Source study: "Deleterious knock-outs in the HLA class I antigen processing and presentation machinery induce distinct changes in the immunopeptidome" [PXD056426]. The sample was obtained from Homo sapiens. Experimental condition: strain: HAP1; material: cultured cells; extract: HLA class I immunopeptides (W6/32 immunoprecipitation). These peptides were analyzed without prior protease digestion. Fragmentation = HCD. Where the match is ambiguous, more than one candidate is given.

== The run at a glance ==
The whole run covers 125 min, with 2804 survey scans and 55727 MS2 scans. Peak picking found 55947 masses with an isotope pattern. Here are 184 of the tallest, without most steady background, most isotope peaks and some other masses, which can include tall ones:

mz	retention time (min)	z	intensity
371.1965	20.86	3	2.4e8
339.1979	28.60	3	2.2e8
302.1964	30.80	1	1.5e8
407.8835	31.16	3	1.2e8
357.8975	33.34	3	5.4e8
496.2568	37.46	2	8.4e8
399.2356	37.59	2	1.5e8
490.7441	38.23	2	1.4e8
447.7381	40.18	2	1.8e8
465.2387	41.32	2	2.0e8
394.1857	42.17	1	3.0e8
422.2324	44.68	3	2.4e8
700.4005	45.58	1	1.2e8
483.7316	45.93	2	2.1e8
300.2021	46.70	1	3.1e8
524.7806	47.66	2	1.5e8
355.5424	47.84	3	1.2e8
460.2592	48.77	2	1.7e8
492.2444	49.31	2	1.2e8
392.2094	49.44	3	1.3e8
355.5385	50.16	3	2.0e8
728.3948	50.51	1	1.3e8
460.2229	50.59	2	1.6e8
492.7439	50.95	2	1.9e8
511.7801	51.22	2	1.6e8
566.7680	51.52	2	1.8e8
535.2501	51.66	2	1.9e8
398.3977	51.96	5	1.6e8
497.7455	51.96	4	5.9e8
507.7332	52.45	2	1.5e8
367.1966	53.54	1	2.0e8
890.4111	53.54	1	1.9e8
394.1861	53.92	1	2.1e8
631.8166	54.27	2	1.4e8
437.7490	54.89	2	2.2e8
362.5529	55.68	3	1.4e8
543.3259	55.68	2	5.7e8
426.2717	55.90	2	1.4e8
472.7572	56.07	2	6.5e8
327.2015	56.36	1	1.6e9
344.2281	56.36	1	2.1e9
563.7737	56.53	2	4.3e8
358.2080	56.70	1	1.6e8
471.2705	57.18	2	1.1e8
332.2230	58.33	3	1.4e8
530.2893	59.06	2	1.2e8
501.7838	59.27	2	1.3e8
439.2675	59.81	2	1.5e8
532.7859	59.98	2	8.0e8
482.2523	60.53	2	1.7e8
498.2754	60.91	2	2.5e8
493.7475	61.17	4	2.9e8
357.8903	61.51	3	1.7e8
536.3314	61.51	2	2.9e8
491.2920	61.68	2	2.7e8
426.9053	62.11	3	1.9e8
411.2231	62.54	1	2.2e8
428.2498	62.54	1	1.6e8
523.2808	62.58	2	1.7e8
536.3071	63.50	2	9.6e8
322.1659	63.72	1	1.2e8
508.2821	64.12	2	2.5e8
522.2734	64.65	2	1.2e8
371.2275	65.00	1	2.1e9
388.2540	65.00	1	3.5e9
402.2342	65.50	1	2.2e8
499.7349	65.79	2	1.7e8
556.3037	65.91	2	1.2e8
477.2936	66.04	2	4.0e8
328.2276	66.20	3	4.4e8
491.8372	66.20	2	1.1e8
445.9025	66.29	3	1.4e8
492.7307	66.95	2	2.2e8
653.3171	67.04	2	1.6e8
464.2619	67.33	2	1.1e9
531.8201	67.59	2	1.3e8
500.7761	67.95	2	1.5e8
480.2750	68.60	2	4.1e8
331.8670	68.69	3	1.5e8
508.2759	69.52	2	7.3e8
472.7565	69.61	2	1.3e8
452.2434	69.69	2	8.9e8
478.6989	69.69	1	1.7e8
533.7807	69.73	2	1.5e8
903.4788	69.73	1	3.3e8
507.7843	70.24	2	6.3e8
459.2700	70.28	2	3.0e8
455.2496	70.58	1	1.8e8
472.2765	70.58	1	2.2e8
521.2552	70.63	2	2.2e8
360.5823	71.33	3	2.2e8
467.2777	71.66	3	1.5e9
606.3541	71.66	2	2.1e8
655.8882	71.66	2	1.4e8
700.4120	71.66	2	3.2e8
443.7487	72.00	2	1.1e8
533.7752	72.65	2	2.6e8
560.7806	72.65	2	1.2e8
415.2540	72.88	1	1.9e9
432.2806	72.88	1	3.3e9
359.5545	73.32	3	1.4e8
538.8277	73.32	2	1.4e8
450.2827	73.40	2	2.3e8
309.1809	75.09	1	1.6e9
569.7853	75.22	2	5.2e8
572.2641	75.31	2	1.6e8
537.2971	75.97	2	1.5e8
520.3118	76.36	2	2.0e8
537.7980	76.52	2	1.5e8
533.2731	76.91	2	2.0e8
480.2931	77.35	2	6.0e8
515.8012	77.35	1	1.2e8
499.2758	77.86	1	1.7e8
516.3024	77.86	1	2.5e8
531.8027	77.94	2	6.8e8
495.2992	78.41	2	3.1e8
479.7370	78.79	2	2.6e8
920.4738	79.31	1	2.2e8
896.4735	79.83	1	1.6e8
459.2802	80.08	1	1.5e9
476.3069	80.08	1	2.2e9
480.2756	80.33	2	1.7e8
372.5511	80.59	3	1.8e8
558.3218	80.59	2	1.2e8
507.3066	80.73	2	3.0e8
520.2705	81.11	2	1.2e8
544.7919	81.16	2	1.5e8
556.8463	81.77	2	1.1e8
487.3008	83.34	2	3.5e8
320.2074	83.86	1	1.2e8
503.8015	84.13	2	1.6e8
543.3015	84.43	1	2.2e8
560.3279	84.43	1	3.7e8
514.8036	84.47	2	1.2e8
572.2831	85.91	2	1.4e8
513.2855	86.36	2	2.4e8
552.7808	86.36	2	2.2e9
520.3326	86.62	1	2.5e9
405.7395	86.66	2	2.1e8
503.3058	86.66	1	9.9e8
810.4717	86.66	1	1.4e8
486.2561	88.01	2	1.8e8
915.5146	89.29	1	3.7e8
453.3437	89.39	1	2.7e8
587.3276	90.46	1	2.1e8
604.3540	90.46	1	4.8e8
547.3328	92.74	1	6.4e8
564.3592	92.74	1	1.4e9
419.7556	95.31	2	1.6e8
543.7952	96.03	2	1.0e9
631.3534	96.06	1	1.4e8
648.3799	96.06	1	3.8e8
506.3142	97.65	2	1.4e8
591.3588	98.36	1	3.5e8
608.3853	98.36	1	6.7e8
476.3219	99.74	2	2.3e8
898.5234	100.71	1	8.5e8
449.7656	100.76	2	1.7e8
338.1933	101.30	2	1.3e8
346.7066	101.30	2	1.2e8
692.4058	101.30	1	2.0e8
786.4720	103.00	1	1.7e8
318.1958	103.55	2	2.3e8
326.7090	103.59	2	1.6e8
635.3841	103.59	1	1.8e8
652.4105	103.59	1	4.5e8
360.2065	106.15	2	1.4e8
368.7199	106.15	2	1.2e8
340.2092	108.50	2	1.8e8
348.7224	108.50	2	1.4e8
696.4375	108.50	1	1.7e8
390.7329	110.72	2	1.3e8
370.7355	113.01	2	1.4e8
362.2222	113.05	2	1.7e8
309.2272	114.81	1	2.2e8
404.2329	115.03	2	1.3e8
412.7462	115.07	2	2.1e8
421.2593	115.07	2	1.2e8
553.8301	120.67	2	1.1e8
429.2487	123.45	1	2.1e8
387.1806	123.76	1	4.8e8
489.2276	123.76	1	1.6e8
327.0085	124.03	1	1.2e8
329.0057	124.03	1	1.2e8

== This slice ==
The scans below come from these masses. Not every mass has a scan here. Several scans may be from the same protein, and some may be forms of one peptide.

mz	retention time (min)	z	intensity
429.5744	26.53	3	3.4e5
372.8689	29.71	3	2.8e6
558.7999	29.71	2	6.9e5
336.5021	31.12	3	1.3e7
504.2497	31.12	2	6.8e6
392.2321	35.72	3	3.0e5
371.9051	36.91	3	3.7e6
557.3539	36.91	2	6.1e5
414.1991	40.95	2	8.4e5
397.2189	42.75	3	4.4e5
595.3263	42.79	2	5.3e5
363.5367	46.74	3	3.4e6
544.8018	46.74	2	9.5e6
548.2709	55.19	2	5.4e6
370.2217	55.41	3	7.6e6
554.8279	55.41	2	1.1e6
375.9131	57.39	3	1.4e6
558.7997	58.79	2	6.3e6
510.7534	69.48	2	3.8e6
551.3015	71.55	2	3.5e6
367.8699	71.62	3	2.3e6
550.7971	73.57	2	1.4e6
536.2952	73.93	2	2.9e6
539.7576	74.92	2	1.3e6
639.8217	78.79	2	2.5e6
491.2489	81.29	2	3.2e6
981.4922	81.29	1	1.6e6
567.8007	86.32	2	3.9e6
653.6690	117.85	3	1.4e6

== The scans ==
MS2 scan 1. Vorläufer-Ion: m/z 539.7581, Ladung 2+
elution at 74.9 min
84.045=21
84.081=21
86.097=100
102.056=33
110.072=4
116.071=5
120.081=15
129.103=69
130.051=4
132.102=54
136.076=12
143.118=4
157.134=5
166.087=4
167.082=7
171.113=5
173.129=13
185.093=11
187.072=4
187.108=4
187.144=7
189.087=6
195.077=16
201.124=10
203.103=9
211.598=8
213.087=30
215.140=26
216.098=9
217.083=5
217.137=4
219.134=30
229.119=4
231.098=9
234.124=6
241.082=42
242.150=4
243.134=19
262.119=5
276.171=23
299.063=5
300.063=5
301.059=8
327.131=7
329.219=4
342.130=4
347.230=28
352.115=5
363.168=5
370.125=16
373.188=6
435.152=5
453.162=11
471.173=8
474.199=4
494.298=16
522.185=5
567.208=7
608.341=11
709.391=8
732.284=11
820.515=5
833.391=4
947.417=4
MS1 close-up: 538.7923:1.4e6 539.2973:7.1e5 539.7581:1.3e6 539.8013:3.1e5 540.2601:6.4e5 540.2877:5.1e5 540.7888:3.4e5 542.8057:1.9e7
First choice: (-17.03)-QEETNFKSL
Posterior probability: 99%
From: Structural maintenance of chromosomes protein 4 (SMC4, Q9NTJ3)
Peak identities: [(86.097, "imm L/I"), (132.102, "y(1)"), (241.082, "b(2)"), (102.056, "imm E"), (213.087, "a(2)"), (219.134, "y(2)"), (347.230, "y(3)"), (276.171, "internal FK"), (84.081, "imm K-NH3"), (84.045, "a(1)"), (370.125, "b(3)"), (494.298, "y(4)"), (120.081, "imm F"), (732.284, "b(6)"), (453.162, "b(4)-H2O"), (608.341, "y(5)"), (201.124, "y(2)-H2O"), (203.103, "internal ET-CO"), (216.098, "internal TN"), (231.098, "internal ET"), (471.173, "b(4)"), (709.391, "y(6)"), (567.208, "b(5)-H2O"), (234.124, "internal NF-CO"), (352.115, "b(3)-H2O"), (262.119, "internal NF"), (363.168, "internal TNF"), (342.130, "a(3)"), (947.417, "b(8)"), (329.219, "y(3)-H2O")]

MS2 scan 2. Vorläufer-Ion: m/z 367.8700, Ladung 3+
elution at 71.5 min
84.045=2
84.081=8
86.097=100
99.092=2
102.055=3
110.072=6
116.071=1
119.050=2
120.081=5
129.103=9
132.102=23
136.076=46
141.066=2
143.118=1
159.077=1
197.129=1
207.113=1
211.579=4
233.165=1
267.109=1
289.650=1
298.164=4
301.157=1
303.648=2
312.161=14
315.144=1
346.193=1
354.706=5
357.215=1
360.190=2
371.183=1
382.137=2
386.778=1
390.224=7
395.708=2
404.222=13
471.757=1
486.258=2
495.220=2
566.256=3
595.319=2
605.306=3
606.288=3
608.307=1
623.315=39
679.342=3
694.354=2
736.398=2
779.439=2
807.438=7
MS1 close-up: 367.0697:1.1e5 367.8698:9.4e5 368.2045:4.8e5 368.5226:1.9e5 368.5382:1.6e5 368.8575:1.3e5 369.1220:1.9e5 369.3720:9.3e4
First choice: KLDEHIAYL
Posterior probability: 99%
From: DNA excision repair protein ERCC-6-like (ERCC6L, Q2NKX8)
Peak identities: [(86.097, "imm L/I"), (136.076, "imm Y"), (623.315, "b(5)"), (132.102, "y(1)"), (312.161, "b(5) 2+"), (404.222, "b(7) 2+"), (84.081, "imm K-NH3"), (807.438, "b(7)"), (110.072, "imm H"), (606.288, "b(5)-NH3"), (605.306, "b(5)-H2O"), (102.055, "imm E"), (495.220, "internal LDEH"), (360.190, "b(6)-NH3 2+"), (779.439, "a(7)"), (84.045, "imm E-H2O"), (303.648, "b(5)-NH3 2+"), (736.398, "b(6)"), (395.708, "b(7)-NH3 2+"), (595.319, "a(5)"), (382.137, "internal DEH"), (486.258, "b(4)"), (357.215, "b(3)"), (267.109, "internal EH")]

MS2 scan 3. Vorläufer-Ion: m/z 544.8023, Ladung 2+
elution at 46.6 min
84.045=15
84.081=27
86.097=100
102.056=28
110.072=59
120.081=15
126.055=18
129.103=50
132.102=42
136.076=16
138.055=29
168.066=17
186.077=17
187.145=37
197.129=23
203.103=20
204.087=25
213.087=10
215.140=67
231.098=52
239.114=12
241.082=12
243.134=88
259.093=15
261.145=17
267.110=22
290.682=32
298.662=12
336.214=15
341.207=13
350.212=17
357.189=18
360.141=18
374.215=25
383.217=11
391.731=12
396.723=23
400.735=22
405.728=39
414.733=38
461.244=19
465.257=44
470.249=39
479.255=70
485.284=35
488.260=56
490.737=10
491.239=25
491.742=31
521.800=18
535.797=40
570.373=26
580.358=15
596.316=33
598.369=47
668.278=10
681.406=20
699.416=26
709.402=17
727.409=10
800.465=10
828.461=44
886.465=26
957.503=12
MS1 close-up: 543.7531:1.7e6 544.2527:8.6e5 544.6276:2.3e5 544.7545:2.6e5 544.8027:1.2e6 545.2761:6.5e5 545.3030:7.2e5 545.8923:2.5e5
First choice: REAKITEEL
Posterior probability: 99%
From: Vacuolar protein sorting-associated protein 72 homolog (VPS72, Q15906)
Peak identities: [(86.097, "imm L/I"), (243.134, "y(2)-H2O"), (479.255, "b(8) 2+"), (215.140, "internal IT"), (231.098, "internal TE"), (598.369, "b(5)"), (828.461, "b(7)"), (132.102, "y(1)"), (535.797, "p-H2O 2+"), (470.249, "b(8)-H2O 2+"), (405.728, "b(7)-H2O 2+"), (414.733, "b(7) 2+"), (187.145, "internal IT-CO"), (485.284, "b(4)"), (290.682, "b(5)-H2O 2+"), (102.056, "imm E"), (84.081, "imm K-NH3"), (570.373, "a(5)"), (699.416, "b(6)"), (491.239, "y(4)"), (197.129, "internal IT-H2O"), (203.103, "internal TE-CO"), (681.406, "b(6)-H2O"), (357.189, "b(3)"), (360.141, "internal TEE"), (350.212, "b(6) 2+"), (261.145, "y(2)"), (580.358, "b(5)-H2O"), (84.045, "imm E-H2O"), (259.093, "internal EE"), (341.207, "b(6)-H2O 2+"), (957.503, "b(8)"), (241.082, "internal EE-H2O"), (800.465, "a(7)"), (213.087, "internal TE-H2O")]

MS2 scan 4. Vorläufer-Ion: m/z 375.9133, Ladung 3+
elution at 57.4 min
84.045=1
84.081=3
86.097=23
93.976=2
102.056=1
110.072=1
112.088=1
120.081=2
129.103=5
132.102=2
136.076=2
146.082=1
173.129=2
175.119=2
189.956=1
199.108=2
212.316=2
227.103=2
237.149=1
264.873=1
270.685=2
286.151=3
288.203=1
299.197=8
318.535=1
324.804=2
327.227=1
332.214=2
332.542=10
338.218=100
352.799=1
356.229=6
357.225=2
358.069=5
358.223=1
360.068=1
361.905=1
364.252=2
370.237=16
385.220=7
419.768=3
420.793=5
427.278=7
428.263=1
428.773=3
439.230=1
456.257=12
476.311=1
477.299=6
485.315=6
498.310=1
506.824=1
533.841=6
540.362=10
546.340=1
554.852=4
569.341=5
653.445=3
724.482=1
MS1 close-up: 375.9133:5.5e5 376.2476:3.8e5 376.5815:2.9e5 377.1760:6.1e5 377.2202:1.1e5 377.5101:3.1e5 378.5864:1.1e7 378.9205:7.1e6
First choice: REVALLRRL
Posterior probability: 99%
From: Cyclin-dependent kinase 4 (CDK4, P11802)
Peak identities: [(86.097, "imm L/I"), (370.237, "p-NH3 3+"), (456.257, "b(4)"), (540.362, "y(4)-NH3"), (385.220, "b(3)"), (427.278, "y(3)-NH3"), (485.315, "y(8) 2+"), (569.341, "b(5)"), (420.793, "y(7) 2+"), (653.445, "y(5)-NH3"), (286.151, "b(2)"), (419.768, "b(7) 2+"), (132.102, "y(1)"), (270.685, "y(4)-NH3 2+"), (357.225, "a(3)"), (102.056, "imm E"), (288.203, "y(2)"), (724.482, "y(6)-NH3"), (84.045, "imm E-H2O"), (428.263, "a(4)"), (112.088, "imm R-NH3"), (439.230, "b(4)-NH3"), (476.311, "y(8)-H2O 2+"), (327.227, "y(5)-NH3 2+")]

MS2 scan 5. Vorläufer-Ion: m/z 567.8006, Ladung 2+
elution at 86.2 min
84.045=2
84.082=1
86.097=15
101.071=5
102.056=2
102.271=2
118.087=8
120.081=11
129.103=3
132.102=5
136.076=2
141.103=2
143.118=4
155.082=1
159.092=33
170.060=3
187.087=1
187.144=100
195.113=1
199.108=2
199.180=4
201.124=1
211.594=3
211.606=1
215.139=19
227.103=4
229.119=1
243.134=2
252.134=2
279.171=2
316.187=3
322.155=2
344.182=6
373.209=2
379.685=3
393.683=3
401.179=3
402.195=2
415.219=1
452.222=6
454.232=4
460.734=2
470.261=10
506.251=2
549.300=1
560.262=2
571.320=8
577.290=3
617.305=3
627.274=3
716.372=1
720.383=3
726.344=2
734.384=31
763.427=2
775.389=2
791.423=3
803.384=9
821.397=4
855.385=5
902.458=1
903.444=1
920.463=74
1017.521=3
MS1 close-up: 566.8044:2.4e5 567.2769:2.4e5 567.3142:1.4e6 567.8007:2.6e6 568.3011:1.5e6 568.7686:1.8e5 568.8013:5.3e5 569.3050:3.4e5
First choice: TLWYRAPEV
Posterior probability: 99%
From: Cyclin-dependent kinase 4 (CDK4, P11802) (or a close relative)
Peak identities: [(187.144, "a(2)"), (920.463, "y(7)"), (159.092, "imm W"), (734.384, "y(6)"), (215.139, "b(2)"), (86.097, "imm L/I"), (571.320, "y(5)"), (118.087, "y(1)"), (344.182, "y(3)"), (452.222, "y(7)-NH3 2+"), (227.103, "internal PE"), (791.423, "b(6)"), (1017.521, "b(8)"), (577.290, "internal WYRA"), (720.383, "b(5)"), (460.734, "y(7) 2+"), (102.056, "imm E"), (84.045, "imm E-H2O"), (136.076, "imm Y"), (506.251, "internal WYR"), (763.427, "a(6)"), (199.108, "internal PE-CO"), (415.219, "y(4)"), (902.458, "y(7)-H2O"), (903.444, "y(7)-NH3"), (229.119, "y(2)-H2O"), (716.372, "y(6)-H2O")]

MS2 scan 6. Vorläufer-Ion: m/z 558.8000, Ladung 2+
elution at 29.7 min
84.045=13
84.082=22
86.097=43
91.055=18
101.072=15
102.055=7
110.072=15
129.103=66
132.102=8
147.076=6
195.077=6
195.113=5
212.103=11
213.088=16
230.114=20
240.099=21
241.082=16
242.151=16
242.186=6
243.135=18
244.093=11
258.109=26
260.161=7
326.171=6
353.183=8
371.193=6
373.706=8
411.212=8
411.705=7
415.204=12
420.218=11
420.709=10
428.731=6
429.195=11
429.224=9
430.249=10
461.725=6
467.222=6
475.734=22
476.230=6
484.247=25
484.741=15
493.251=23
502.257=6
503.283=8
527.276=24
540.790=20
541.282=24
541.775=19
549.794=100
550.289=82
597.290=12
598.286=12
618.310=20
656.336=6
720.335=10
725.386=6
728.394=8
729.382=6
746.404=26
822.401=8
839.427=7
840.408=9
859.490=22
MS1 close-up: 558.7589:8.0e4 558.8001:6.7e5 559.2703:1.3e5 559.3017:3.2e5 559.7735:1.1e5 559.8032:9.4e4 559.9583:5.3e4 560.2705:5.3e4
First choice: QEIKDKDQL
Posterior probability: 99%
From: Spindle assembly abnormal protein 6 homolog (SASS6, Q6UVJ0)
Peak identities: [(549.794, "p-H2O 2+"), (550.289, "p-NH3 2+"), (86.097, "imm L/I"), (746.404, "y(6)"), (258.109, "b(2)"), (484.247, "b(8)-H2O 2+"), (493.251, "b(8) 2+"), (859.490, "y(7)"), (84.082, "imm K-NH3"), (240.099, "b(2)-H2O"), (230.114, "a(2)"), (618.310, "y(5)"), (243.135, "y(2)-NH3"), (241.082, "b(2)-NH3"), (242.151, "y(2)-H2O"), (101.072, "a(1)"), (484.741, "b(8)-NH3 2+"), (84.045, "imm E-H2O"), (597.290, "b(5)-NH3"), (420.218, "b(7)-H2O 2+"), (244.093, "internal DQ"), (420.709, "b(7)-NH3 2+"), (430.249, "y(7) 2+"), (429.224, "b(7) 2+"), (840.408, "b(7)-NH3"), (132.102, "y(1)"), (353.183, "b(3)-H2O"), (503.283, "y(4)"), (728.394, "y(6)-H2O"), (373.706, "y(6) 2+"), (102.055, "imm E"), (839.427, "b(7)-H2O"), (260.161, "y(2)"), (729.382, "y(6)-NH3"), (725.386, "b(6)-NH3"), (371.193, "b(3)"), (242.186, "internal IK")]

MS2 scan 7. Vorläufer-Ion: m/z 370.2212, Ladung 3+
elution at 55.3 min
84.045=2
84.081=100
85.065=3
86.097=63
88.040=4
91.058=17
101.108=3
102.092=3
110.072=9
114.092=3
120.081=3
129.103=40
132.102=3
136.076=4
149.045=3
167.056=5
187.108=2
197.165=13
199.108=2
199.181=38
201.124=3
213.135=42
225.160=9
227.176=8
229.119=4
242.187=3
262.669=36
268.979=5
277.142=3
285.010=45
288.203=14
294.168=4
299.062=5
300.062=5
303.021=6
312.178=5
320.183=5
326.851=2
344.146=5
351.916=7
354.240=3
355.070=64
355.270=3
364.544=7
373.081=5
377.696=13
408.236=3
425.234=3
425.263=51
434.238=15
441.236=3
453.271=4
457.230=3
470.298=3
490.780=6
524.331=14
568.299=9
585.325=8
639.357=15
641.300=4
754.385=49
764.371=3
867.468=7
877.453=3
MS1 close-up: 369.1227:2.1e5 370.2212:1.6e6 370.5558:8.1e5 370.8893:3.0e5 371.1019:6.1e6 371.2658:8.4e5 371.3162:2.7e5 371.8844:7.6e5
First choice: KLIDDVHRL
Posterior probability: 99%
From: Signal recognition particle receptor subunit alpha (SRPRA, P08240)
Peak identities: [(84.081, "imm K-NH3"), (86.097, "imm L/I"), (425.263, "y(3)"), (754.385, "y(6)"), (213.135, "y(3) 2+"), (199.181, "internal LI-CO"), (262.669, "y(4) 2+"), (639.357, "y(5)"), (434.238, "y(7) 2+"), (288.203, "y(2)"), (524.331, "y(4)"), (377.696, "y(6) 2+"), (110.072, "imm H"), (225.160, "b(2)-NH3"), (568.299, "b(5)-NH3"), (585.325, "b(5)"), (227.176, "internal LI"), (867.468, "y(7)"), (364.544, "p-NH3 3+"), (490.780, "y(8) 2+"), (344.146, "internal IDD"), (320.183, "y(5) 2+"), (88.040, "imm D"), (294.168, "internal HR"), (453.271, "b(4)-NH3"), (229.119, "internal ID"), (201.124, "internal ID-CO"), (408.236, "y(3)-NH3"), (457.230, "internal LIDD"), (355.270, "b(3)"), (242.187, "b(2)"), (101.108, "a(1)"), (425.234, "y(7)-H2O 2+"), (470.298, "b(4)"), (114.092, "y(1)-H2O"), (132.102, "y(1)")]

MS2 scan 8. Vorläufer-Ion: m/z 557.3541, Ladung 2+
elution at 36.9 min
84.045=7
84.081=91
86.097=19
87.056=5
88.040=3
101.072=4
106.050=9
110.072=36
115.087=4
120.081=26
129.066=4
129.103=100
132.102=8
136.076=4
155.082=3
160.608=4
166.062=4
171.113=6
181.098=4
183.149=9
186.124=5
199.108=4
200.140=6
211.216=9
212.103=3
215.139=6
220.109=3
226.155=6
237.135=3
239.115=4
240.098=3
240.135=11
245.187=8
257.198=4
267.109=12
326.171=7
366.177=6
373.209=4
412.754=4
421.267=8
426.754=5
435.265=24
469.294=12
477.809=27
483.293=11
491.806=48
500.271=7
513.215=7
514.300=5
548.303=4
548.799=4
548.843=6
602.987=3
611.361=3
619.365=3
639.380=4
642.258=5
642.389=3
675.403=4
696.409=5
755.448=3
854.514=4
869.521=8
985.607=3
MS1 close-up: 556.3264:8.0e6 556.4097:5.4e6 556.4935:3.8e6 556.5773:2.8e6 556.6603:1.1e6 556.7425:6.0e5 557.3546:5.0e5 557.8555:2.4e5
First choice: KEQKKNILL
Posterior probability: 98%
From: E1A-binding protein p400 (EP400, Q96L91)
Peak identities: [(84.081, "imm K-NH3"), (491.806, "b(8) 2+"), (435.265, "b(7) 2+"), (86.097, "imm L/I"), (240.135, "b(2)-H2O"), (483.293, "b(8)-NH3 2+"), (132.102, "y(1)"), (245.187, "y(2)"), (869.521, "b(7)"), (84.045, "imm E-H2O"), (548.843, "p-NH3 2+"), (426.754, "b(7)-NH3 2+"), (514.300, "b(4)"), (87.056, "imm N"), (101.072, "imm Q"), (985.607, "y(8)"), (642.389, "b(5)")]

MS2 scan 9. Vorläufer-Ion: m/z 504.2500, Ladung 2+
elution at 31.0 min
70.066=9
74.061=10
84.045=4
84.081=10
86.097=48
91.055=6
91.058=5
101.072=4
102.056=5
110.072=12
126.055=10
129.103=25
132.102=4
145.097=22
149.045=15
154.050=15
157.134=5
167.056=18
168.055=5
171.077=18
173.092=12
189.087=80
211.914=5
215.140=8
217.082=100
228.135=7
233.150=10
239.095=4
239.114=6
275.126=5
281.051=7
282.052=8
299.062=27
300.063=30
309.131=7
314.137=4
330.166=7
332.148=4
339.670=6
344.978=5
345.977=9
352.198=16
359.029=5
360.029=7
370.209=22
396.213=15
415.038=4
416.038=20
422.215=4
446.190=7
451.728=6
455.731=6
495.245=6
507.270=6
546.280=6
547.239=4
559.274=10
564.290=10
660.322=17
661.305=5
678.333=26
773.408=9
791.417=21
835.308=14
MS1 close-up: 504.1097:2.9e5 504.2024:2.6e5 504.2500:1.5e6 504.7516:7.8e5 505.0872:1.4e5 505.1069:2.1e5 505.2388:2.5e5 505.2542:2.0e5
First choice: SELNGHHTL
Posterior probability: 99%
From: Ubiquitin-associated protein 1 (UBAP1, Q9NZ09)
Peak identities: [(217.082, "b(2)"), (189.087, "a(2)"), (86.097, "imm L/I"), (678.333, "y(6)"), (370.209, "y(3)"), (791.417, "y(7)"), (660.322, "y(6)-H2O"), (352.198, "y(3)-H2O"), (396.213, "y(7) 2+"), (110.072, "imm H"), (564.290, "y(5)"), (74.061, "imm T"), (233.150, "y(2)"), (773.408, "y(7)-H2O"), (215.140, "y(2)-H2O"), (330.166, "b(3)"), (228.135, "internal LN"), (309.131, "internal NGH"), (446.190, "internal NGHH"), (546.280, "y(5)-H2O"), (339.670, "y(6) 2+"), (239.114, "internal HT"), (451.728, "y(8)-H2O 2+"), (507.270, "y(4)"), (495.245, "p-H2O 2+"), (275.126, "internal HH"), (661.305, "y(6)-NH3"), (102.056, "imm E"), (84.045, "imm E-H2O"), (422.215, "internal LNGH"), (132.102, "y(1)"), (332.148, "internal GHH")]

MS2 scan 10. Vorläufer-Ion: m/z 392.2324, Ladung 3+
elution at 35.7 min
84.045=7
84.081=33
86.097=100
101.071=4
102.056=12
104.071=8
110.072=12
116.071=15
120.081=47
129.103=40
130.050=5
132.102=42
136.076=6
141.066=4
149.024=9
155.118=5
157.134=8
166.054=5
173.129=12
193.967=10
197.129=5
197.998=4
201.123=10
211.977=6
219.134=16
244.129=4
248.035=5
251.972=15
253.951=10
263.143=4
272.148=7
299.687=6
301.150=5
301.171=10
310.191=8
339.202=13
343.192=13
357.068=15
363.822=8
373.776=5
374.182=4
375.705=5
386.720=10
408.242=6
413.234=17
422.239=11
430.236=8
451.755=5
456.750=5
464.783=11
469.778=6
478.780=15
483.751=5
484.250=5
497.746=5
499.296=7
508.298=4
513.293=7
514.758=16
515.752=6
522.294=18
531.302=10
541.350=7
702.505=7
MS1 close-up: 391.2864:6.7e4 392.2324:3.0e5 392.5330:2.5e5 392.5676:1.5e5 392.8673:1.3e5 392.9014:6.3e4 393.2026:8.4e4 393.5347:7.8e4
First choice: REKETKALSL
Posterior probability: 90%
From: Myosin-9 (MYH9, P35579) (or a close relative)
Peak identities: [(86.097, "imm L/I"), (132.102, "y(1)"), (84.081, "imm K-NH3"), (522.294, "b(9) 2+"), (413.234, "b(7)-H2O 2+"), (219.134, "y(2)"), (478.780, "b(8) 2+"), (102.056, "imm E"), (422.239, "b(7) 2+"), (386.720, "b(6) 2+"), (201.123, "y(2)-H2O"), (272.148, "b(4) 2+"), (513.293, "b(9)-H2O 2+"), (84.045, "imm E-H2O"), (469.778, "b(8)-H2O 2+"), (263.143, "b(4)-H2O 2+")]

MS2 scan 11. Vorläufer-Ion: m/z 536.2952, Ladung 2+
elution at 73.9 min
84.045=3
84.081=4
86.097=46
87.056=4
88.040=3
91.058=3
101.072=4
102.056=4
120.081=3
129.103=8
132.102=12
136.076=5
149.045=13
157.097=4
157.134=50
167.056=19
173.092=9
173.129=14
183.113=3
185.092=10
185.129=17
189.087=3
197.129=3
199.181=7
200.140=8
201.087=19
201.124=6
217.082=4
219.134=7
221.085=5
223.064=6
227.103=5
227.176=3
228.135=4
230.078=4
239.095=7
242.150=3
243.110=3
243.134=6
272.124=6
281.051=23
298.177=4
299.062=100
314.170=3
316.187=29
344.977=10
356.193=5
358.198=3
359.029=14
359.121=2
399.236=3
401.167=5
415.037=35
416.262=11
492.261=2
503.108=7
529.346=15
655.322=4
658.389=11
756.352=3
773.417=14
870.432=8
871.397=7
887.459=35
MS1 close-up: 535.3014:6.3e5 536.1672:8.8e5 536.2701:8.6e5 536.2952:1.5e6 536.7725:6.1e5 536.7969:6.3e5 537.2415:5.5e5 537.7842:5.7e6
First choice: ALNDEIRQL
Posterior probability: 99%
From: Structural maintenance of chromosomes protein 3 (SMC3, Q9UQE7)
Peak identities: [(157.134, "a(2)"), (86.097, "imm L/I"), (887.459, "y(7)"), (185.129, "b(2)"), (529.346, "y(4)"), (773.417, "y(6)"), (132.102, "y(1)"), (658.389, "y(5)"), (416.262, "y(3)"), (870.432, "y(7)-NH3"), (243.134, "y(2)-NH3"), (87.056, "imm N"), (101.072, "imm Q"), (102.056, "imm E"), (242.150, "y(2)-H2O"), (399.236, "y(3)-NH3"), (88.040, "imm D"), (84.045, "imm E-H2O"), (492.261, "y(8)-NH3 2+"), (359.121, "internal NDE")]

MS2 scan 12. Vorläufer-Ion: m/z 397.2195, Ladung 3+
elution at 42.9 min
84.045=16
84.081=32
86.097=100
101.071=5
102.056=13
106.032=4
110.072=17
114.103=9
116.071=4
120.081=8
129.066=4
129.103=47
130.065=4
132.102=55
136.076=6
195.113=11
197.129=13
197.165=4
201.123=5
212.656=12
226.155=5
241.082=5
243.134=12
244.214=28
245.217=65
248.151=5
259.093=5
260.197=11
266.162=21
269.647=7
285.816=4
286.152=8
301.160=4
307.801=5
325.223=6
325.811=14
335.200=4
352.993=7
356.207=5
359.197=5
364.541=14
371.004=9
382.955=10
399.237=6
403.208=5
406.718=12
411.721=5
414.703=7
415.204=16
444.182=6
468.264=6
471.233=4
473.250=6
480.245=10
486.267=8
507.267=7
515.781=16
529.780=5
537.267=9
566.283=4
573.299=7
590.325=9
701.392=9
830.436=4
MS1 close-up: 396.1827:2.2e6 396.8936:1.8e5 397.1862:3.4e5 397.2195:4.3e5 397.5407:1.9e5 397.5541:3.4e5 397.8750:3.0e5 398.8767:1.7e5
First choice: REISSKEEVL
Posterior probability: 99%
From: Transcription factor TFIIIB component B'' homolog (BDP1, A6H8Y1)
Peak identities: [(86.097, "imm L/I"), (132.102, "y(1)"), (84.081, "imm K-NH3"), (84.045, "imm E-H2O"), (102.056, "imm E"), (406.718, "b(7)-H2O 2+"), (480.245, "b(8) 2+"), (701.392, "b(6)"), (286.152, "b(2)"), (486.267, "b(4)"), (573.299, "b(5)"), (468.264, "b(4)-H2O"), (399.237, "b(3)"), (529.780, "b(9) 2+"), (471.233, "b(8)-H2O 2+"), (830.436, "b(7)")]

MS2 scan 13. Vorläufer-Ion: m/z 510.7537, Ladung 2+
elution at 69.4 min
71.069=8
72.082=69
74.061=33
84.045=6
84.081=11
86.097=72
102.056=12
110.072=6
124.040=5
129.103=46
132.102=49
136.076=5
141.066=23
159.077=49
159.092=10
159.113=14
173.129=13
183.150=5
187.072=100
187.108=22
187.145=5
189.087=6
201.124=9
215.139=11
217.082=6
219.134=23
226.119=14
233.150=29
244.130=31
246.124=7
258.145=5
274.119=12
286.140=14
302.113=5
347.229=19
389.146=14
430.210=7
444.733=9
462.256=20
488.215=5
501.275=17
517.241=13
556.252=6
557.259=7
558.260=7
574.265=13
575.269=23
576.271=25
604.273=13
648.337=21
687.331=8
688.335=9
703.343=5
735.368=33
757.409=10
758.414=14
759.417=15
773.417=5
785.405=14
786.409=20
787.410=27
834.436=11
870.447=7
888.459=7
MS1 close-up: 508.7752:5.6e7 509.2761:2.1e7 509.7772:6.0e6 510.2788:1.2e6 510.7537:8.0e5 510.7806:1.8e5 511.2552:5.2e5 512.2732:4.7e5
First choice: GEVSWDKSL
Posterior probability: 99%
From: Pescadillo homolog (PES1, O00541)
Peak identities: [(187.072, "b(2)"), (86.097, "imm L/I"), (72.082, "imm V"), (132.102, "y(1)"), (159.077, "a(2)"), (735.368, "y(6)"), (244.130, "internal DK"), (219.134, "y(2)"), (187.108, "internal VS"), (648.337, "y(5)"), (462.256, "y(4)"), (347.229, "y(3)"), (286.140, "b(3)"), (159.113, "internal VS-CO"), (389.146, "internal SWD"), (517.241, "internal SWDK"), (102.056, "imm E"), (274.119, "internal SW"), (834.436, "y(7)"), (84.081, "imm K-NH3"), (159.092, "imm W"), (201.124, "y(2)-H2O"), (430.210, "internal WDK"), (246.124, "internal SW-CO"), (84.045, "imm E-H2O"), (488.215, "internal VSWD"), (258.145, "a(3)"), (302.113, "internal WD")]

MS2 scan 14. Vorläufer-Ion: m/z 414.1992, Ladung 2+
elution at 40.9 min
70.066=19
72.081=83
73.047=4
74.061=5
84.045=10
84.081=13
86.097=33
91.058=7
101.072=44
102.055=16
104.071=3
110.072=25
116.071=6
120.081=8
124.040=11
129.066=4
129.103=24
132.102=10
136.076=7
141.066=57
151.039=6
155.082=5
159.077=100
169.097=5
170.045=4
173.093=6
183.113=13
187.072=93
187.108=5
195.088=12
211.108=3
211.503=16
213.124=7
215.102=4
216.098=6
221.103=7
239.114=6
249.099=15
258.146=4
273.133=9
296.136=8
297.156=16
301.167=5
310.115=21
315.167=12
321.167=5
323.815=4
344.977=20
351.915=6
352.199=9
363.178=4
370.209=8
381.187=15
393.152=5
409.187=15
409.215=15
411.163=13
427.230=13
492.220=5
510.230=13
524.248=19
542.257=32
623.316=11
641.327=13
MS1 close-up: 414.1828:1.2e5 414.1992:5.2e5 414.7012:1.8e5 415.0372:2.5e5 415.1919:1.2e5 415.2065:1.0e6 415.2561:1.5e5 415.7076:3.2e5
First choice: GEVDGHTI
Posterior probability: 99%
From: Pogo transposable element with ZNF domain (POGZ, Q7Z3K3)
Peak identities: [(159.077, "a(2)"), (187.072, "b(2)"), (72.081, "imm V"), (86.097, "imm L/I"), (542.257, "y(5)"), (110.072, "imm H"), (310.115, "internal DGH"), (524.248, "y(5)-H2O"), (102.055, "imm E"), (409.187, "internal VDGH"), (641.327, "y(6)"), (427.230, "y(4)"), (411.163, "internal DGHT"), (195.088, "internal GH"), (623.316, "y(6)-H2O"), (84.045, "imm E-H2O"), (132.102, "y(1)"), (352.199, "y(3)-H2O"), (370.209, "y(3)"), (296.136, "internal GHT"), (221.103, "internal HT-H2O"), (239.114, "internal HT"), (187.108, "internal VD-CO"), (321.167, "y(6) 2+"), (74.061, "imm T"), (258.146, "a(3)"), (215.102, "internal VD")]

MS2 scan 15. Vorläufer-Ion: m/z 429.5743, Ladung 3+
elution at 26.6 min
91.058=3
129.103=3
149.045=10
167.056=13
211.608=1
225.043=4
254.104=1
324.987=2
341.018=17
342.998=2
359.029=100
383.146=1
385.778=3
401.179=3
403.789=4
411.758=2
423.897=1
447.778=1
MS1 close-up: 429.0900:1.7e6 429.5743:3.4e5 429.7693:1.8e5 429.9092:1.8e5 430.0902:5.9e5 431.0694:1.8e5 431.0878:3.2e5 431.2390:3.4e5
First choice: REDLEKKQQL
Posterior probability: 60%
From: Structural maintenance of chromosomes protein 3 (SMC3, Q9UQE7), if the peptide is right
Peak identities: [(401.179, "b(3)"), (423.897, "p-NH3 3+")]

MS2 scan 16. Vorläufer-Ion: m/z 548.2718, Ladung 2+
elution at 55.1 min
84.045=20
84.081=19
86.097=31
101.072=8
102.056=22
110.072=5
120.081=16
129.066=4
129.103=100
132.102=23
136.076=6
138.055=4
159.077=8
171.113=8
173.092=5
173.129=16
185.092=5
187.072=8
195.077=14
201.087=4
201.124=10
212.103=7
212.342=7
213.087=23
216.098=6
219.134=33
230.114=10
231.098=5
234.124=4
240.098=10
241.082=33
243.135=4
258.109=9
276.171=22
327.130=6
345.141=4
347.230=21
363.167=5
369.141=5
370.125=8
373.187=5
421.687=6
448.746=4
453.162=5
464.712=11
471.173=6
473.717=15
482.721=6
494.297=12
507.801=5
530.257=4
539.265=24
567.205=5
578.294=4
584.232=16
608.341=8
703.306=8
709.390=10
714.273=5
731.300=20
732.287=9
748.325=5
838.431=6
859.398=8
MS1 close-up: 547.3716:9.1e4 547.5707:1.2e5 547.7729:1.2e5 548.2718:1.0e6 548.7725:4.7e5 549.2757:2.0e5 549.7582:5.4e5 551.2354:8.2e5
Compared with scan 1, this peptide measures about 17.03 Da heavier. The peaks in common include that scan's y(1), y(2), y(3), y(4), y(5) and y(6). Moved by the same mass: that scan's b(2) to 258.109.
First choice: QEETNFKSL
Posterior probability: 99%
From: Structural maintenance of chromosomes protein 4 (SMC4, Q9NTJ3)
Peak identities: [(241.082, "b(2)-NH3"), (219.134, "y(2)"), (86.097, "imm L/I"), (539.265, "p-H2O 2+"), (132.102, "y(1)"), (213.087, "internal ET-H2O"), (276.171, "internal FK"), (102.056, "imm E"), (347.230, "y(3)"), (84.045, "imm E-H2O"), (731.300, "b(6)-H2O"), (84.081, "imm K-NH3"), (584.232, "b(5)-H2O"), (120.081, "imm F"), (473.717, "b(8)-H2O 2+"), (494.297, "y(4)"), (240.098, "b(2)-H2O"), (230.114, "a(2)"), (709.390, "y(6)"), (201.124, "y(2)-H2O"), (258.109, "b(2)"), (732.287, "b(6)-NH3"), (370.125, "b(3)-NH3"), (101.072, "a(1)"), (859.398, "b(7)-H2O"), (608.341, "y(5)"), (482.721, "b(8) 2+"), (838.431, "y(7)"), (471.173, "b(4)-NH3"), (216.098, "internal TN"), (327.130, "internal ETN-H2O"), (369.141, "b(3)-H2O"), (231.098, "internal ET"), (363.167, "internal TNF"), (345.141, "internal ETN")]

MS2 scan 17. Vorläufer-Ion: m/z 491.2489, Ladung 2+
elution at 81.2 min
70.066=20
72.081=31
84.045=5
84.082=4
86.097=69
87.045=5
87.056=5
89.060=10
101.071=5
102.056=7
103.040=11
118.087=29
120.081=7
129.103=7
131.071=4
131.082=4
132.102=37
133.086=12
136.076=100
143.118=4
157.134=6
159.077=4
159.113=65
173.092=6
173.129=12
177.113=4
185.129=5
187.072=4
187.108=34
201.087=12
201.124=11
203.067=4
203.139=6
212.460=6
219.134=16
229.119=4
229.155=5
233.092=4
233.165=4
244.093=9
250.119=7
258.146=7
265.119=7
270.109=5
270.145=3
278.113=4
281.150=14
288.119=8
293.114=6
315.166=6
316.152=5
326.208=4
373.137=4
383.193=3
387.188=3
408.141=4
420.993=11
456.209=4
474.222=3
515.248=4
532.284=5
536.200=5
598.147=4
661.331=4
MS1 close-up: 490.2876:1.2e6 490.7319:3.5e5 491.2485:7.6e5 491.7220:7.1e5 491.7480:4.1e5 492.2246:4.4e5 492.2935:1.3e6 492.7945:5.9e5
First choice: SVAESLNYV
Posterior probability: 90%
Alternatives: SLDAQSVYV, probability 5%
Different peptides fit this precursor.
From: Delta(3,5)-Delta(2,4)-dienoyl-CoA isomerase, mitochondrial (ECH1, Q13011)
Peak identities, taking the likeliest candidate: [(136.076, "imm Y"), (86.097, "imm L/I"), (159.113, "a(2)"), (187.108, "b(2)"), (72.081, "imm V"), (118.087, "y(1)"), (281.150, "y(2)"), (173.129, "internal SL-CO"), (201.087, "internal AE"), (201.124, "internal SL"), (288.119, "internal AES"), (258.146, "b(3)"), (250.119, "internal NY-CO"), (102.056, "imm E"), (173.092, "internal AE-CO"), (315.166, "internal SLN"), (87.056, "imm N"), (270.109, "internal AES-H2O"), (84.045, "imm E-H2O"), (456.209, "b(5)-H2O"), (278.113, "internal NY"), (474.222, "b(5)"), (387.188, "b(4)")]

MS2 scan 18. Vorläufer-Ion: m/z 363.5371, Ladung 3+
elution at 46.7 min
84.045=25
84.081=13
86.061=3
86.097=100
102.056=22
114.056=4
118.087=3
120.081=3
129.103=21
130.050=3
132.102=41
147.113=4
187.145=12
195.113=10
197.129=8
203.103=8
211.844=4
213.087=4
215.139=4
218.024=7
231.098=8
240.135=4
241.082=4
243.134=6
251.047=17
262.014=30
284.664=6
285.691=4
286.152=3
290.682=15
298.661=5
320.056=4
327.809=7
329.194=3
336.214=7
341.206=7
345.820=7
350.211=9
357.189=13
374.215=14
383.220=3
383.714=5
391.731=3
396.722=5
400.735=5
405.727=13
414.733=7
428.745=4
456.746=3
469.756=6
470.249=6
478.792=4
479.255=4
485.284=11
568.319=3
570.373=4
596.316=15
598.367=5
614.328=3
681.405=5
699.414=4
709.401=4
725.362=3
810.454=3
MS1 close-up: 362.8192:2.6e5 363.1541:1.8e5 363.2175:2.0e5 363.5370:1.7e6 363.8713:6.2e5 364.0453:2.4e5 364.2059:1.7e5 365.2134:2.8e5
The same neutral mass as scan 3, in a different charge state and at about the same time. The peaks in common include that scan's b(3), b(4), b(5), b(6), b(6) 2+, b(7) 2+, b(8) 2+ and y(1).
First choice: REAKITEEL
Posterior probability: 99%
From: Vacuolar protein sorting-associated protein 72 homolog (VPS72, Q15906)
Peak identities: [(86.097, "imm L/I"), (132.102, "y(1)"), (84.045, "imm E-H2O"), (102.056, "imm E"), (290.682, "b(5)-H2O 2+"), (84.081, "imm K-NH3"), (405.727, "b(7)-H2O 2+"), (357.189, "b(3)"), (187.145, "internal IT-CO"), (485.284, "b(4)"), (350.211, "b(6) 2+"), (197.129, "internal IT-H2O"), (231.098, "internal TE"), (203.103, "internal TE-CO"), (341.206, "b(6)-H2O 2+"), (414.733, "b(7) 2+"), (243.134, "y(2)-H2O"), (470.249, "b(8)-H2O 2+"), (681.405, "b(6)-H2O"), (598.367, "b(5)"), (570.373, "a(5)"), (213.087, "internal TE-H2O"), (479.255, "b(8) 2+"), (215.139, "internal IT"), (699.414, "b(6)"), (286.152, "b(2)"), (329.194, "a(3)"), (810.454, "b(7)-H2O")]

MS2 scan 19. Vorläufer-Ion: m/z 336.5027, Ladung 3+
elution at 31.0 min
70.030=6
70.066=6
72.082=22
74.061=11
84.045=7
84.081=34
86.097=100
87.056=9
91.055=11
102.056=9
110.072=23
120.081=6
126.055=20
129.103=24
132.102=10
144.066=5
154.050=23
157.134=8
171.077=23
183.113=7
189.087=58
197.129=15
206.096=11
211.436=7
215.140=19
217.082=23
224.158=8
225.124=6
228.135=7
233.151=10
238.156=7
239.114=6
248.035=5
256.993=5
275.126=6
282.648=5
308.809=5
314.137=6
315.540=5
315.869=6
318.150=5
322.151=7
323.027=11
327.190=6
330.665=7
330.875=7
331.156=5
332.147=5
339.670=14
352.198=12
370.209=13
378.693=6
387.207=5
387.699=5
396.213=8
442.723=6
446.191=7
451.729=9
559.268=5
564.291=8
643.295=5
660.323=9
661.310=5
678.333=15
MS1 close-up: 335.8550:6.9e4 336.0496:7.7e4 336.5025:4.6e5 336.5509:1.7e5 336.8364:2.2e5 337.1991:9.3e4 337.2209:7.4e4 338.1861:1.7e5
Same neutral mass as scan 9, at another charge and at about the same time. The peaks in common include scan 9's b(2), y(1), y(2), y(3), y(5), y(6), y(6) 2+ and y(7) 2+.
First choice: SELNGHHTL
Posterior probability: 99%
From: Ubiquitin-associated protein 1 (UBAP1, Q9NZ09)
Peak identities: [(86.097, "imm L/I"), (189.087, "a(2)"), (110.072, "imm H"), (217.082, "b(2)"), (215.140, "y(2)-H2O"), (678.333, "y(6)"), (339.670, "y(6) 2+"), (370.209, "y(3)"), (352.198, "y(3)-H2O"), (74.061, "imm T"), (132.102, "y(1)"), (233.151, "y(2)"), (87.056, "imm N"), (102.056, "imm E"), (660.323, "y(6)-H2O"), (451.729, "y(8)-H2O 2+"), (396.213, "y(7) 2+"), (564.291, "y(5)"), (228.135, "internal LN"), (84.045, "imm E-H2O"), (446.191, "internal NGHH"), (330.665, "y(6)-H2O 2+"), (239.114, "internal HT"), (275.126, "internal HH"), (387.207, "y(7)-H2O 2+"), (331.156, "y(6)-NH3 2+"), (387.699, "y(7)-NH3 2+"), (282.648, "y(5) 2+"), (332.147, "internal GHH"), (661.310, "y(6)-NH3")]

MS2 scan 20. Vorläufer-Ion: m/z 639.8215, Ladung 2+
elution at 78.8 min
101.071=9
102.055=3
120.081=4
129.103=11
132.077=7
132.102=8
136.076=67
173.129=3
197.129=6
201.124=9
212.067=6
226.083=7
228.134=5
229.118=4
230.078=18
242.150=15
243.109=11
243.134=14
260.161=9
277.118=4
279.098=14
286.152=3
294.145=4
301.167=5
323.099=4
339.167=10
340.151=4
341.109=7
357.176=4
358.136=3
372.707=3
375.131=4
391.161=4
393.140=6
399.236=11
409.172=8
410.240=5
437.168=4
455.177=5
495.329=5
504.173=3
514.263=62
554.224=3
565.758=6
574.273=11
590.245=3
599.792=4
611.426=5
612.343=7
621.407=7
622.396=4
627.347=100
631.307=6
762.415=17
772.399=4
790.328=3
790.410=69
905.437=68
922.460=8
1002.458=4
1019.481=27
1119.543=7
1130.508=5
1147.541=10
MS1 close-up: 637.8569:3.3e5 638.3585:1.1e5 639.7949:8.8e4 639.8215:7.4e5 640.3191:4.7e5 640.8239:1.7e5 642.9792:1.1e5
First choice: RELDLYDNQI
Posterior probability: 99%
From: Protein phosphatase 1 regulatory subunit 7 (PPP1R7, Q15435)
Peak identities: [(627.347, "b(5)"), (790.410, "b(6)"), (905.437, "b(7)"), (136.076, "imm Y"), (514.263, "b(4)"), (1019.481, "b(8)"), (230.078, "internal DN"), (762.415, "a(6)"), (242.150, "y(2)-H2O"), (243.134, "y(2)-NH3"), (279.098, "internal YD"), (574.273, "b(9) 2+"), (399.236, "b(3)"), (243.109, "internal NQ"), (1147.541, "b(9)"), (201.124, "internal LD-CO"), (101.071, "imm Q"), (260.161, "y(2)"), (132.102, "y(1)"), (1119.543, "a(9)"), (565.758, "b(9)-NH3 2+"), (393.140, "internal YDN"), (631.307, "p-NH3 2+"), (1130.508, "b(9)-NH3"), (229.118, "internal LD"), (357.176, "y(3)-NH3"), (772.399, "b(6)-H2O"), (1002.458, "b(8)-NH3"), (102.055, "imm E"), (286.152, "b(2)"), (358.136, "internal DNQ")]

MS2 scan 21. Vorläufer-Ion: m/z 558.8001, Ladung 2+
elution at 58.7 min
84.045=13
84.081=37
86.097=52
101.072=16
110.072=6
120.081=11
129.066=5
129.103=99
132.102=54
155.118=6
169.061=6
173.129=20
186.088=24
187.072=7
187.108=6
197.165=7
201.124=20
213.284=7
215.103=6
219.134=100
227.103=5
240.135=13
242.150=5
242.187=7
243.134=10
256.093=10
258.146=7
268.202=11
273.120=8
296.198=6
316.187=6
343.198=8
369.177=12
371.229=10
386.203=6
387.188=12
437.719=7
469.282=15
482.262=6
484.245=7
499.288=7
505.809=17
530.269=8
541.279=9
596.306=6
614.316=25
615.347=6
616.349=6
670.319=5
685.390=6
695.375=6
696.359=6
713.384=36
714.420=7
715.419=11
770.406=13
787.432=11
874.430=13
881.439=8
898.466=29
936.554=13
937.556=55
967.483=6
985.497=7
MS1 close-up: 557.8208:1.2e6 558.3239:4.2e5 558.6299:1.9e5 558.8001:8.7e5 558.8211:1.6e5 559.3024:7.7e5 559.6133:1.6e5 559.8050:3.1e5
First choice: KELQDVGQSL
Posterior probability: 99%
From: Spindle assembly abnormal protein 6 homolog (SASS6, Q6UVJ0)
Peak identities: [(219.134, "y(2)"), (132.102, "y(1)"), (86.097, "imm L/I"), (84.081, "imm K-NH3"), (713.384, "b(6)"), (898.466, "b(8)"), (614.316, "b(5)"), (186.088, "internal GQ"), (201.124, "y(2)-H2O"), (101.072, "imm Q"), (770.406, "b(7)"), (84.045, "imm E-H2O"), (240.135, "b(2)-H2O"), (387.188, "y(4)-NH3"), (371.229, "b(3)"), (243.134, "internal EL"), (881.439, "b(8)-NH3"), (273.120, "internal GQS"), (985.497, "b(9)"), (258.146, "b(2)"), (499.288, "b(4)"), (484.245, "b(9)-H2O 2+"), (215.103, "internal DV"), (386.203, "y(4)-H2O"), (967.483, "b(9)-H2O"), (482.262, "b(4)-NH3"), (695.375, "b(6)-H2O"), (596.306, "b(5)-H2O"), (685.390, "a(6)"), (696.359, "b(6)-NH3"), (187.108, "internal DV-CO"), (242.150, "internal LQ")]

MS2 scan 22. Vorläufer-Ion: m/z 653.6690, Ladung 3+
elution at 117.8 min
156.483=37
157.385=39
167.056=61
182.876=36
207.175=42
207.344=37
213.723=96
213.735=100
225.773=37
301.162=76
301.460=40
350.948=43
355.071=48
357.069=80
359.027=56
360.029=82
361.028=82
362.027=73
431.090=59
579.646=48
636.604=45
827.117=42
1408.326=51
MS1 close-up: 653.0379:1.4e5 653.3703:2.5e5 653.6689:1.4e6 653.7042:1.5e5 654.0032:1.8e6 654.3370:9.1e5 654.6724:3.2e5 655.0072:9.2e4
First choice: no confident match

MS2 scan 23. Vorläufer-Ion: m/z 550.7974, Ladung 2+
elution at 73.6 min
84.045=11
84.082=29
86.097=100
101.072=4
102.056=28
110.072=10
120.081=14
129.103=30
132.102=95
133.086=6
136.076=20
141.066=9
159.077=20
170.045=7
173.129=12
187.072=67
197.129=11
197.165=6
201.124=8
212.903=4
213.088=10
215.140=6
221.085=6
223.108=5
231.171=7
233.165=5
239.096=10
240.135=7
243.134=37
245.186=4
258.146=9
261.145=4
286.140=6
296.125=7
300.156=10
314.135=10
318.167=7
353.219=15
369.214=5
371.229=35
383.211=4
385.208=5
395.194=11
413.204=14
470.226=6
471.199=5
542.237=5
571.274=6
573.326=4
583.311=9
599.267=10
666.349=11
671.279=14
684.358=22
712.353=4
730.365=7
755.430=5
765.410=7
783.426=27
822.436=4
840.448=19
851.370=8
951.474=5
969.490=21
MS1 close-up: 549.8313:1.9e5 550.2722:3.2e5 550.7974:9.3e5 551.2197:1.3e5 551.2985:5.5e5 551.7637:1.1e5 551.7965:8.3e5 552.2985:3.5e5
First choice: KELPDTVGEL
Posterior probability: 99%
From: E3 ubiquitin-protein ligase LRSAM1 (LRSAM1, Q6UWE0)
Peak identities: [(86.097, "imm L/I"), (132.102, "y(1)"), (187.072, "internal GE"), (243.134, "y(2)-H2O"), (371.229, "b(3)"), (84.082, "imm K-NH3"), (102.056, "imm E"), (783.426, "b(7)"), (684.358, "b(6)"), (969.490, "b(9)"), (159.077, "internal GE-CO"), (840.448, "b(8)"), (353.219, "b(3)-H2O"), (413.204, "internal PDTV"), (173.129, "internal TV-CO"), (84.045, "imm E-H2O"), (666.349, "b(6)-H2O"), (599.267, "internal PDTVGE"), (314.135, "internal PDT"), (300.156, "y(3)-H2O"), (213.088, "internal PD"), (258.146, "b(2)"), (583.311, "b(5)"), (201.124, "internal TV"), (296.125, "internal PDT-H2O"), (730.365, "y(7)"), (240.135, "b(2)-H2O"), (318.167, "y(3)"), (765.410, "b(7)-H2O"), (286.140, "internal VGE"), (470.226, "internal PDTVG"), (755.430, "a(7)"), (951.474, "b(9)-H2O"), (383.211, "b(7)-H2O 2+"), (822.436, "b(8)-H2O"), (712.353, "y(7)-H2O"), (261.145, "y(2)")]

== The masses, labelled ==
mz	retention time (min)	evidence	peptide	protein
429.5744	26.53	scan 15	REDLEKKQQL (uncertain)	SMC3, if the peptide is right
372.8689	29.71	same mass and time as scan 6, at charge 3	QEIKDKDQL	SASS6
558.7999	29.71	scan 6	QEIKDKDQL	SASS6
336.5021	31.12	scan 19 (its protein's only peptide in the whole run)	SELNGHHTL	UBAP1 (rests on one peptide)
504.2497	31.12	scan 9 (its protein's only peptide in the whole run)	SELNGHHTL	UBAP1 (rests on one peptide)
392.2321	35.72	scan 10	REKETKALSL	MYH9 (or a close relative)
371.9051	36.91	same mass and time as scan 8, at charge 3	KEQKKNILL	EP400
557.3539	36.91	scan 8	KEQKKNILL	EP400
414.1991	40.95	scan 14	GEVDGHTI	POGZ
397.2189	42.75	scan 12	REISSKEEVL	BDP1
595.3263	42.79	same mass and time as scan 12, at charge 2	REISSKEEVL	BDP1
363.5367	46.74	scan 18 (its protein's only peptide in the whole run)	REAKITEEL	VPS72 (rests on one peptide)
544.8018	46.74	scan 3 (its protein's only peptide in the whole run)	REAKITEEL	VPS72 (rests on one peptide)
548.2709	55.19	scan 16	QEETNFKSL	SMC4
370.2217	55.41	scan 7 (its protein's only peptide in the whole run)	KLIDDVHRL	SRPRA (rests on one peptide)
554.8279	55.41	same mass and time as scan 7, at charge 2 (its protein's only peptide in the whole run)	KLIDDVHRL	SRPRA (rests on one peptide)
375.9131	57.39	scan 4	REVALLRRL	CDK4
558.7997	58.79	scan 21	KELQDVGQSL	SASS6
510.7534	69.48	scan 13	GEVSWDKSL	PES1
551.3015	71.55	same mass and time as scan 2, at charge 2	KLDEHIAYL	ERCC6L
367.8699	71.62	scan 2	KLDEHIAYL	ERCC6L
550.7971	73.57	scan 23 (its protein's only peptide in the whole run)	KELPDTVGEL	LRSAM1 (rests on one peptide)
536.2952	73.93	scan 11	ALNDEIRQL	SMC3
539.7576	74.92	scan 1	(-17.03)-QEETNFKSL	SMC4
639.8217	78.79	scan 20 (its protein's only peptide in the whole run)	RELDLYDNQI	PPP1R7 (rests on one peptide)
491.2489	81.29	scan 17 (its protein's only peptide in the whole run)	SVAESLNYV	ECH1 (rests on one peptide)
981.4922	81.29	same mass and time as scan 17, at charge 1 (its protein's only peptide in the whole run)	SVAESLNYV	ECH1 (rests on one peptide)
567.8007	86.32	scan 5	TLWYRAPEV	CDK4 (or a close relative)
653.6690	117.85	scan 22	no label	-

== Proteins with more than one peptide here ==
- Scans 4 and 5: 2 peptides of Cyclin-dependent kinase 4 (CDK4, P11802). These scans cover residues 55-63 and 177-185 of its 303 residues. 1 of the peptides could also come from a close relative.
- Scans 6 and 21: 2 peptides of Spindle assembly abnormal protein 6 homolog (SASS6, Q6UVJ0). These scans cover residues 329-337 and 427-436 of its 657 residues.